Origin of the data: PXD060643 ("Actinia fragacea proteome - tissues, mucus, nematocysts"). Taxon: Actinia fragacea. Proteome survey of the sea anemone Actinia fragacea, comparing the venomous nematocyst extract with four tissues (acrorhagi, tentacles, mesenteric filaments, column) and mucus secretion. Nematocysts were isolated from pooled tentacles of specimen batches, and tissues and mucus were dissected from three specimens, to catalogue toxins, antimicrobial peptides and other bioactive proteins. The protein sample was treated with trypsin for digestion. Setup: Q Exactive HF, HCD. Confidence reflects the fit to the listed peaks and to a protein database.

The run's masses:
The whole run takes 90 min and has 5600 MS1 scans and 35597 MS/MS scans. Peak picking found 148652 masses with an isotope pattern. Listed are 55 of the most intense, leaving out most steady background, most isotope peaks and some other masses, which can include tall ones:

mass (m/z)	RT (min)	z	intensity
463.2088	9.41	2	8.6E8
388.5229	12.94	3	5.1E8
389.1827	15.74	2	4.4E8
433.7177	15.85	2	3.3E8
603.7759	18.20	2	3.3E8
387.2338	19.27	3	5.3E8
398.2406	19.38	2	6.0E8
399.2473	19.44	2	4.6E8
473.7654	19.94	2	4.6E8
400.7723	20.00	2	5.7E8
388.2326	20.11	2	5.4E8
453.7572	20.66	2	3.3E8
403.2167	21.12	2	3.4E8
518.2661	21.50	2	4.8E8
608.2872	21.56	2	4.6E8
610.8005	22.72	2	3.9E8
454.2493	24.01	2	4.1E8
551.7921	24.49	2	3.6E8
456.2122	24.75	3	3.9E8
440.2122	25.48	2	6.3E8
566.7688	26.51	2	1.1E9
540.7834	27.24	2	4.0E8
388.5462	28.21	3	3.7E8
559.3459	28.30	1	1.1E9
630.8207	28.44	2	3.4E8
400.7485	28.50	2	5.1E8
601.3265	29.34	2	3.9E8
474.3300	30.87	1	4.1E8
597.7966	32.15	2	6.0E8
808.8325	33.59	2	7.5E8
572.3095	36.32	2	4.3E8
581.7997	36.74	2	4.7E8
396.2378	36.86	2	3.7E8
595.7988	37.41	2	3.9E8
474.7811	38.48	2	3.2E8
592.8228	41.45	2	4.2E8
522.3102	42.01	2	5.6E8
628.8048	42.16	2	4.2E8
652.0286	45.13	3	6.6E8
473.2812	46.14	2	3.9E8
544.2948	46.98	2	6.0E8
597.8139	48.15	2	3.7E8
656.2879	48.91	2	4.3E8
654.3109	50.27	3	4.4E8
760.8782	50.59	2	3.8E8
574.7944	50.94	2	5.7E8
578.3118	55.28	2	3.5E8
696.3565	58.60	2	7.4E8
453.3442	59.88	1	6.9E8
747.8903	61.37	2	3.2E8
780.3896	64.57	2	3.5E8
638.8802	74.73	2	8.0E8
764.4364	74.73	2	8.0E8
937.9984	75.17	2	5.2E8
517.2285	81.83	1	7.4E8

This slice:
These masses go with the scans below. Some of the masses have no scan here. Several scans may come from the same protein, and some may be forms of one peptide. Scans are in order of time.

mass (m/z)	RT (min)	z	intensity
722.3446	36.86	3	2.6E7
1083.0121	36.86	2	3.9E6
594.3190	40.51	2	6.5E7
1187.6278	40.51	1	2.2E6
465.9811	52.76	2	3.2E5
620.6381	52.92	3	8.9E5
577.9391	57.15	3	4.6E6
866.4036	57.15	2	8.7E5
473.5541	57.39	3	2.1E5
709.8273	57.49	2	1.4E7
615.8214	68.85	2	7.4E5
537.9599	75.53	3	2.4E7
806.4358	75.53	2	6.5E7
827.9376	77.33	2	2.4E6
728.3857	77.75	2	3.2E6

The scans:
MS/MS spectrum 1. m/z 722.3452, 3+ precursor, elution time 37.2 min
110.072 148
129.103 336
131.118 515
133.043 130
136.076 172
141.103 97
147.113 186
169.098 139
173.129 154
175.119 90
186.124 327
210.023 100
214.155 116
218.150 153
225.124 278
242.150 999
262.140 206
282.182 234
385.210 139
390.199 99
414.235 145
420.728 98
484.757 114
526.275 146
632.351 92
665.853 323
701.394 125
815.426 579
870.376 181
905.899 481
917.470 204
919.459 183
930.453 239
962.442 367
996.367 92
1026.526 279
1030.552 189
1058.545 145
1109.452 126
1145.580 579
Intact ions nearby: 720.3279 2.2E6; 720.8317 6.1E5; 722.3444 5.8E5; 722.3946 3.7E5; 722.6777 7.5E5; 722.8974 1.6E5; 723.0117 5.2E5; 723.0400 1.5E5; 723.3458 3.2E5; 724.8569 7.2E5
What each peak is: y1 +K = 147.113, y2 +D = 262.140, y3 +Q = 390.199, y7 = 815.426, y8 +D = 930.453, y9 +K = 1058.545, y14++ = 870.376, y15++ +A = 905.899, y16++ +I = 962.442, b2 +LQ = 242.150, y1-H2O = 129.103, b2-NH3 = 225.124, a2 = 214.155, C(cam) immonium = 133.043, Y immonium = 136.076
Candidate peptides:
#1 LQIAC(cam)DENYKDPTNLQDK 99%
From: Spectrin alpha chain, non-erythrocytic 1-like (LOC116308157, A0A6P8J9G7, Actinia tenebrosa)

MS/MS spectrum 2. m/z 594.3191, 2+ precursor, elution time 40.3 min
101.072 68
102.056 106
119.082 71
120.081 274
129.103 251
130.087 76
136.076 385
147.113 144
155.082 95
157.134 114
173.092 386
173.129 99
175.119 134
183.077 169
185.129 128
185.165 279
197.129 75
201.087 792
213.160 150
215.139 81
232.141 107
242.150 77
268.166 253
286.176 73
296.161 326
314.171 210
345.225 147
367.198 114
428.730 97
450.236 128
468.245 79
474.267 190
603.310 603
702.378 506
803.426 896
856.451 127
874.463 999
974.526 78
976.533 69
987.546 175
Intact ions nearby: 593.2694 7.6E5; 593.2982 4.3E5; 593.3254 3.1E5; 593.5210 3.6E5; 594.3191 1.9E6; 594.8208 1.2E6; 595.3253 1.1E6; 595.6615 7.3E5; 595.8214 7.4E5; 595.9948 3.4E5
What each peak is: y1 +R = 175.119, y2 +G = 232.141, y3 +L = 345.225, y4 +E = 474.267, y5 +E = 603.310, y6 +V = 702.378, y7 +T = 803.426, y8 +A = 874.463, y9 +I = 987.546, b2 +EA = 201.087, b3 +I = 314.171, y8-H2O = 856.451, y8-H2O++ = 428.730, b2-H2O = 183.077, b3-H2O = 296.161, b4-H2O = 367.198, b5-H2O = 468.245, a1 = 102.056, a2 = 173.092, a3 = 286.176, AI-CO internal = 157.134, AI internal = 185.129
Candidate peptides:
#1 EAIATVEELGR 99%
From: Spectrin alpha chain, non-erythrocytic 1-like (LOC116308157, A0A6P8J9G7, Actinia tenebrosa)

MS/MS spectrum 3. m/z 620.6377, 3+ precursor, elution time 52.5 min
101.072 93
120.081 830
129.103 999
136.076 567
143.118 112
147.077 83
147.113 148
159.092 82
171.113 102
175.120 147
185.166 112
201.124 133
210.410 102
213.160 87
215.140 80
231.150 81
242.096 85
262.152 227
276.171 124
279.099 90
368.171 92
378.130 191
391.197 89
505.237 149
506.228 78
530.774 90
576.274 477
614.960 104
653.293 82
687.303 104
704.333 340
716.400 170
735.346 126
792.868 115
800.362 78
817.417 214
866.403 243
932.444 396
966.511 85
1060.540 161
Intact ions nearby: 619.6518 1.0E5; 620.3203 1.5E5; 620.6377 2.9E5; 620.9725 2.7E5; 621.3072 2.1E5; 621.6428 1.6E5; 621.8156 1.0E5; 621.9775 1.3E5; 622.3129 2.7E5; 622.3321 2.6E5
What each peak is: y1 +R = 175.120, y2 +S = 262.152, y4 +NE = 505.237, y5 +A = 576.274, y6 +Q = 704.333, y7 +L = 817.417, y8 +D = 932.444, y9 +K = 1060.540, y9++ = 530.774, y13++ = 792.868, y14++ +F = 866.403, b2 +KF = 276.171, b3 +D = 391.197, b4 +D = 506.228, b5 +F = 653.293, b6 +F = 800.362, y6-NH3 = 687.303, parent-NH3+++ = 614.960, FDD internal = 378.130, Q immonium = 101.072, F immonium = 120.081
Candidate peptides:
#1 KFDDFFKDLQANESR 99%
From: Spectrin alpha chain, non-erythrocytic 1-like (LOC116308157, A0A6P8J9G7, Actinia tenebrosa)

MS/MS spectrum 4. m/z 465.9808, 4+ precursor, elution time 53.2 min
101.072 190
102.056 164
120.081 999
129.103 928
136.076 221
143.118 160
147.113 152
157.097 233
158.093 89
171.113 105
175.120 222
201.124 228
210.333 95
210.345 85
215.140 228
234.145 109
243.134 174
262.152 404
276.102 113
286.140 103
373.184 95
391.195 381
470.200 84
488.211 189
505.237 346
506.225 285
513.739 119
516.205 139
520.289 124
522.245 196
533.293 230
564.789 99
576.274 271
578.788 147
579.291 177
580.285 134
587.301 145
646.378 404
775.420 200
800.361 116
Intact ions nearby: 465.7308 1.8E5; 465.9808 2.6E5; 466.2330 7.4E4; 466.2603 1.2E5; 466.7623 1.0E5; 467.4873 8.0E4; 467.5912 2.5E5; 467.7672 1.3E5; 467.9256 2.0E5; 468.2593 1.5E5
What each peak is: y1 +R = 175.120, y2 +S = 262.152, y4 +NE = 505.237, y5 +A = 576.274, b3 +KFD = 391.195, b4 +D = 506.225, b6 +FF = 800.361, b8++ +KD = 522.245, b9++ +L = 578.788, y1-NH3 = 158.093, b3-H2O = 373.184, b4-H2O = 488.211, Q immonium = 101.072, E immonium = 102.056, F immonium = 120.081, b9++ isotope = 579.291
Candidate peptides:
#1 KFDDFFKDLQANESR at M+1 99%
From: Spectrin alpha chain, non-erythrocytic 1-like (LOC116308157, A0A6P8J9G7, Actinia tenebrosa)

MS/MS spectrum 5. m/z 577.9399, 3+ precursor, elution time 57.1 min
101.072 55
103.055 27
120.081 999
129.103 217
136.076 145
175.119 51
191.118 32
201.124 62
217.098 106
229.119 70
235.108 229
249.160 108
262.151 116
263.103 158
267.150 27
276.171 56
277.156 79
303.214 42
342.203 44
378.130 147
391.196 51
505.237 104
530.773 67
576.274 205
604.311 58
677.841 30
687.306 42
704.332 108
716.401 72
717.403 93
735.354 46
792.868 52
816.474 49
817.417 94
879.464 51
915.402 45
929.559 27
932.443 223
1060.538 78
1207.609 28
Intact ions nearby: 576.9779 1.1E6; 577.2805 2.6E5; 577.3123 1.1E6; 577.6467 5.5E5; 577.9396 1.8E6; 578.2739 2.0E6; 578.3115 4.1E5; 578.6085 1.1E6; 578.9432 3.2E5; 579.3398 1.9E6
Against scan 3, this peptide measures about 128.09 Da lighter. The peaks in common include scan 3's y4, y5, y6, y7, y8, y9, y9++ and y13++. Moved by the same mass: scan 3's b3 to 263.103 (b2 here), b4 to 378.130 (b3 here).
What each peak is: y1 +R = 175.119, y2 +S = 262.151, y3 +E = 391.196, y4 +N = 505.237, y5 +A = 576.274, y6 +Q = 704.332, y7 +L = 817.417, y8 +D = 932.443, y9 +K = 1060.538, y9++ = 530.773, y10 +F = 1207.609, y10++ = 604.311, y11++ +F = 677.841, y12++ +D = 735.354, y13++ +D = 792.868, b2 +FD = 263.103, b3 +D = 378.130, y6-NH3 = 687.306, a2 = 235.108, DL-CO internal = 201.124, DL internal = 229.119, FK internal = 276.171, Q immonium = 101.072, F immonium = 120.081
Candidate peptides:
#1 FDDFFKDLQANESR 99%
From: Spectrin alpha chain, non-erythrocytic 1-like (LOC116308157, A0A6P8J9G7, Actinia tenebrosa)

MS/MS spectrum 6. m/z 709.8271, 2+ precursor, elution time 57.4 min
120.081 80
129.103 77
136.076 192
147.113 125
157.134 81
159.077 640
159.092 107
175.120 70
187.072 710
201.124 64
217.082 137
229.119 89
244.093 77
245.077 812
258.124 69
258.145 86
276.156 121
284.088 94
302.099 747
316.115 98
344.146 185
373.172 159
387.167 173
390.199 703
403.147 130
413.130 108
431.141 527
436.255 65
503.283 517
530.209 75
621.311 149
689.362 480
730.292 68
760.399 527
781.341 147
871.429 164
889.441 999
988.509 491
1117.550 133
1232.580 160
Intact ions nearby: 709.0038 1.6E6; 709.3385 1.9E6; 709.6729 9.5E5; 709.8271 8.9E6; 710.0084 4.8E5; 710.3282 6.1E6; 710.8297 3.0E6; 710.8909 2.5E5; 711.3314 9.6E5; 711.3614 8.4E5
What each peak is: y1 +K = 147.113, y2 +E = 276.156, y3 +N = 390.199, y4 +I = 503.283, y5 +W = 689.362, y6 +A = 760.399, y7 +E = 889.441, y8 +V = 988.509, y9 +E = 1117.550, y10 +D = 1232.580, b2 +DA = 187.072, b3 +D = 302.099, b4 +E = 431.141, b5 +V = 530.209, b7 +EA = 730.292, y1-H2O = 129.103, y2-H2O = 258.145, y3-NH3 = 373.172, y7-H2O = 871.429, b3-H2O = 284.088, b4-H2O = 413.130, a2 = 159.077, a4 = 403.147, EV-CO internal = 201.124, DE-CO internal = 217.082, EV internal = 229.119, NE internal = 244.093, DE internal = 245.077, AW internal = 258.124, ADE internal = 316.115, DEV internal = 344.146, EAW internal = 387.167, W immonium = 159.092
Candidate peptides:
#1 DADEVEAWINEK 99%
From: Spectrin alpha chain, non-erythrocytic 1-like (LOC116308157, A0A6P8J9G7, Actinia tenebrosa)

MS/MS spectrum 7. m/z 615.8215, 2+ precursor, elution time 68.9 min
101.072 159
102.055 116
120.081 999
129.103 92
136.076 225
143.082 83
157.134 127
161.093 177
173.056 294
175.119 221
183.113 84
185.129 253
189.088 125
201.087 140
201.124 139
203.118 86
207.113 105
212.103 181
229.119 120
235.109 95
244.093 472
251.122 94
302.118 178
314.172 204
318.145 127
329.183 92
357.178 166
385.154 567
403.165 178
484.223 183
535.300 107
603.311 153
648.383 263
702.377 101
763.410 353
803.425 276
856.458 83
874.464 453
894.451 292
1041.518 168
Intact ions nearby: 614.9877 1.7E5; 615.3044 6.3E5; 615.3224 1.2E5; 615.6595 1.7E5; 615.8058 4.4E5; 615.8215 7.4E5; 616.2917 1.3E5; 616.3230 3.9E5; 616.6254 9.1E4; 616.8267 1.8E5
Against scan 2, this peptide measures about 43.00 Da heavier. Recurring here: that scan's y1, y5, y6, y7 and y8. Moved by the same mass: that scan's b2 to 244.093, b3 to 357.178.
What each peak is: y1 +R = 175.119, y5 = 603.311, y6 +V = 702.377, y7 +T = 803.425, y8 +A = 874.464, b1 +(carb)-E = 173.056, b2 +A = 244.093, b3 +I = 357.178, y8-H2O = 856.458, a3 = 329.183, E immonium = 102.055
Candidate peptides:
#1 (carb)-EAIATVEELGR 90%
From: Spectrin alpha chain, non-erythrocytic 1-like (LOC116308157, A0A6P8J9G7, Actinia tenebrosa)

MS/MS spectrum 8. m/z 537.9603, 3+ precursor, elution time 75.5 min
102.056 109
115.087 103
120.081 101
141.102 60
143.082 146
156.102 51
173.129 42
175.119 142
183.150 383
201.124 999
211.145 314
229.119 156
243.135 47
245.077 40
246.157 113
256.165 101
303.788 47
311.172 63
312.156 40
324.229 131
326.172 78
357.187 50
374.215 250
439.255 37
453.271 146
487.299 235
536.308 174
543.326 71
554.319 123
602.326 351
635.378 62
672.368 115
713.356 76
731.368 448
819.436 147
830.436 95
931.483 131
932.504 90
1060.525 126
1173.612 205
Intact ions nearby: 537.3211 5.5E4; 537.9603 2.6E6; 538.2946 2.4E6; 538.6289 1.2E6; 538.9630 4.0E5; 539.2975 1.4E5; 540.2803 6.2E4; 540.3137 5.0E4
What each peak is: y1 +R = 175.119, y2 +A = 246.157, y3 +Q = 374.215, y4 +I = 487.299, y5 +D = 602.326, y6 +E = 731.368, y7 +V = 830.436, y8 +T = 931.483, y9 +E = 1060.525, y10 +L = 1173.612, b2 +DI = 229.119, b3 +P = 326.172, b4 +I = 439.255, y3-NH3 = 357.187, y6-H2O = 713.356, a2 = 201.124, IP-CO internal = 183.150, IP internal = 211.145, LE internal = 243.135, ED internal = 245.077, IPI internal = 324.229, PILE internal = 453.271, PILET internal = 554.319, E immonium = 102.056
Candidate peptides:
#1 DIPILETVEDIQAR 99%
From: Spectrin alpha chain, non-erythrocytic 1-like (LOC116308157, A0A6P8J9G7, Actinia tenebrosa)

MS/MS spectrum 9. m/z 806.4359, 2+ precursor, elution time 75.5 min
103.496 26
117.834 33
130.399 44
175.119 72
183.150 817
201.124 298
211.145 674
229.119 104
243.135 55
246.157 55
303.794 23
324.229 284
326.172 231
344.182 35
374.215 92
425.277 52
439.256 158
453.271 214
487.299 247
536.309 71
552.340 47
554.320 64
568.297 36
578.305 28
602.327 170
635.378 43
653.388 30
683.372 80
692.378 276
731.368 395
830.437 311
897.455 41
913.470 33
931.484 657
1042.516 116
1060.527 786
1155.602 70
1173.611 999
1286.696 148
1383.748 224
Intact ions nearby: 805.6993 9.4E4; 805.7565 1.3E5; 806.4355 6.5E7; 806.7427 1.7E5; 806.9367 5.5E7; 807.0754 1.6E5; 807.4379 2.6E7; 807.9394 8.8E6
Same neutral mass as scan 8, at another charge and at about the same time. The peaks in common include that scan's y3, y4, y5, y6, y7, y8, y9 and y10.
What each peak is: y1 +R = 175.119, y2 +A = 246.157, y3 +Q = 374.215, y4 +I = 487.299, y5 +D = 602.327, y6 +E = 731.368, y7 +V = 830.437, y8 +T = 931.484, y9 +E = 1060.527, y10 +L = 1173.611, y11 +I = 1286.696, y12 +P = 1383.748, y12++ = 692.378, b2 +DI = 229.119, b3 +P = 326.172, b4 +I = 439.256, b5 +L = 552.340, y8-H2O = 913.470, y9-H2O = 1042.516, y10-H2O = 1155.602, y10-H2O++ = 578.305, y12-H2O++ = 683.372, a2 = 201.124, IP-CO internal = 183.150, IP internal = 211.145, LE internal = 243.135, IPI internal = 324.229, LET internal = 344.182, PILE internal = 453.271, PILET internal = 554.320, PILETV internal = 653.388
Candidate peptides:
#1 DIPILETVEDIQAR 99%
From: Spectrin alpha chain, non-erythrocytic 1-like (LOC116308157, A0A6P8J9G7, Actinia tenebrosa)

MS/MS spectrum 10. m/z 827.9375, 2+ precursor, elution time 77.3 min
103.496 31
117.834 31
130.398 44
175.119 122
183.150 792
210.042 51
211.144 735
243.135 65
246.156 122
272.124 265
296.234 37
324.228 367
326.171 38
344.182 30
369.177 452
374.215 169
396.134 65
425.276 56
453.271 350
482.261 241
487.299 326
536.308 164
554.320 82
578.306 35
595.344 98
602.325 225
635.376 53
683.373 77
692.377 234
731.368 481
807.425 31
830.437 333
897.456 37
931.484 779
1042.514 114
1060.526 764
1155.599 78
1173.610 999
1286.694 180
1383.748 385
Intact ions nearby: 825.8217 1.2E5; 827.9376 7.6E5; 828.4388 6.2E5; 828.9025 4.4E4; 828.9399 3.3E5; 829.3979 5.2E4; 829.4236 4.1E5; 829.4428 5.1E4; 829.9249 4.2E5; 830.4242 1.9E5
Against scan 8, this peptide measures about 43.00 Da heavier. Shared peaks include scan 8's y3, y4, y5, y6, y7, y8, y9 and y10. Moved by the same mass: scan 8's b2 to 272.124, b3 to 369.177, b4 to 482.261.
What each peak is: y1 +R = 175.119, y2 +A = 246.156, y3 +Q = 374.215, y4 +I = 487.299, y5 +D = 602.325, y6 +E = 731.368, y7 +V = 830.437, y8 +T = 931.484, y9 +E = 1060.526, y10 +L = 1173.610, y11 +I = 1286.694, y12 +P = 1383.748, y12++ = 692.377, b2 +(carb)-DI = 272.124, b3 +P = 369.177, b4 +I = 482.261, b5 +L = 595.344, y9-H2O = 1042.514, y10-H2O = 1155.599, y10-H2O++ = 578.306, y12-H2O++ = 683.373, b7-H2O = 807.425, IP-CO internal = 183.150, IP internal = 211.144, LE internal = 243.135, IPI internal = 324.228, LET-H2O internal = 326.171, LET internal = 344.182, PILE internal = 453.271, PILET internal = 554.320
Candidate peptides:
#1 (carb)-DIPILETVEDIQAR 85%
From: Spectrin alpha chain, non-erythrocytic 1-like (LOC116308157, A0A6P8J9G7, Actinia tenebrosa)

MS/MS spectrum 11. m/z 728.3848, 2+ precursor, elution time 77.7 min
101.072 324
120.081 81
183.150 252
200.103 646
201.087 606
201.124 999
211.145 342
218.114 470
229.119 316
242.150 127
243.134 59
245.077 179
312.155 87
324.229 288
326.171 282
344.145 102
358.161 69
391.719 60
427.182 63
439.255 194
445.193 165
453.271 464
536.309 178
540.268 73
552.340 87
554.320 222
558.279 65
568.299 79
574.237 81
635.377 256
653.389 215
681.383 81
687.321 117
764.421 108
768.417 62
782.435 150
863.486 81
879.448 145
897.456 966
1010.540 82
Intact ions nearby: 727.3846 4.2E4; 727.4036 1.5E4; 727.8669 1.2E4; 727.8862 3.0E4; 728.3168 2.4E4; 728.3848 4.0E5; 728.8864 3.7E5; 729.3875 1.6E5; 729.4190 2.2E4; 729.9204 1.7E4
Relative to scan 9, this peptide measures about 156.10 Da lighter. The peaks in common include scan 9's b2, b3, b4 and b5. Shifted by that mass: that scan's y3 to 218.114 (y2 here).
What each peak is: y2 +QA = 218.114, b2 +DI = 229.119, b3 +P = 326.171, b4 +I = 439.255, b5 +L = 552.340, b6 +E = 681.383, b7 +T = 782.435, b9 +VE = 1010.540, y2-H2O = 200.103, y2-NH3 = 201.087, b7-H2O = 764.421, b8-H2O = 863.486, a2 = 201.124, a6 = 653.389, IPI internal = 324.229, VED internal = 344.145, EDI internal = 358.161, TVED internal = 445.193, PILE internal = 453.271, PILET internal = 554.320, Q immonium = 101.072
Candidate peptides:
#1 DIPILETVEDIQA 99%
From: Spectrin alpha chain, non-erythrocytic 1-like (LOC116308157, A0A6P8J9G7, Actinia tenebrosa)

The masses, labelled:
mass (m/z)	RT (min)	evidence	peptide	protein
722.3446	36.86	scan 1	LQIAC(cam)DENYKDPTNLQDK	Spectrin alpha chain, non-erythrocytic 1-like (A0A6P8J9G7)
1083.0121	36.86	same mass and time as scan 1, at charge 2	LQIAC(cam)DENYKDPTNLQDK	Spectrin alpha chain, non-erythrocytic 1-like (A0A6P8J9G7)
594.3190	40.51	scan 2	EAIATVEELGR	Spectrin alpha chain, non-erythrocytic 1-like (A0A6P8J9G7)
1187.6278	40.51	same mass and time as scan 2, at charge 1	EAIATVEELGR	Spectrin alpha chain, non-erythrocytic 1-like (A0A6P8J9G7)
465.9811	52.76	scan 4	KFDDFFKDLQANESR at M+1	Spectrin alpha chain, non-erythrocytic 1-like (A0A6P8J9G7)
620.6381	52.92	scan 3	KFDDFFKDLQANESR	Spectrin alpha chain, non-erythrocytic 1-like (A0A6P8J9G7)
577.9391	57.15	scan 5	FDDFFKDLQANESR	Spectrin alpha chain, non-erythrocytic 1-like (A0A6P8J9G7)
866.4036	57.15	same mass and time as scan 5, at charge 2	FDDFFKDLQANESR	Spectrin alpha chain, non-erythrocytic 1-like (A0A6P8J9G7)
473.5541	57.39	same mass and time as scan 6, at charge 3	DADEVEAWINEK	Spectrin alpha chain, non-erythrocytic 1-like (A0A6P8J9G7)
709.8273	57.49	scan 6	DADEVEAWINEK	Spectrin alpha chain, non-erythrocytic 1-like (A0A6P8J9G7)
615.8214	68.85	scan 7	(carb)-EAIATVEELGR	Spectrin alpha chain, non-erythrocytic 1-like (A0A6P8J9G7)
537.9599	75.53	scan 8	DIPILETVEDIQAR	Spectrin alpha chain, non-erythrocytic 1-like (A0A6P8J9G7)
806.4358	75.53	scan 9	DIPILETVEDIQAR	Spectrin alpha chain, non-erythrocytic 1-like (A0A6P8J9G7)
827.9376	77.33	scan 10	(carb)-DIPILETVEDIQAR	Spectrin alpha chain, non-erythrocytic 1-like (A0A6P8J9G7)
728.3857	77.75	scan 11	DIPILETVEDIQA	Spectrin alpha chain, non-erythrocytic 1-like (A0A6P8J9G7)

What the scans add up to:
- Scans 1, 2, 3, 4, 5, 6, 7, 8, 9, 10 and 11: 7 peptides of Spectrin alpha chain, non-erythrocytic 1-like (LOC116308157, A0A6P8J9G7, Actinia tenebrosa). These scans cover residues 8-21, 55-84, 172-182 and 193-207 of its 2414 residues.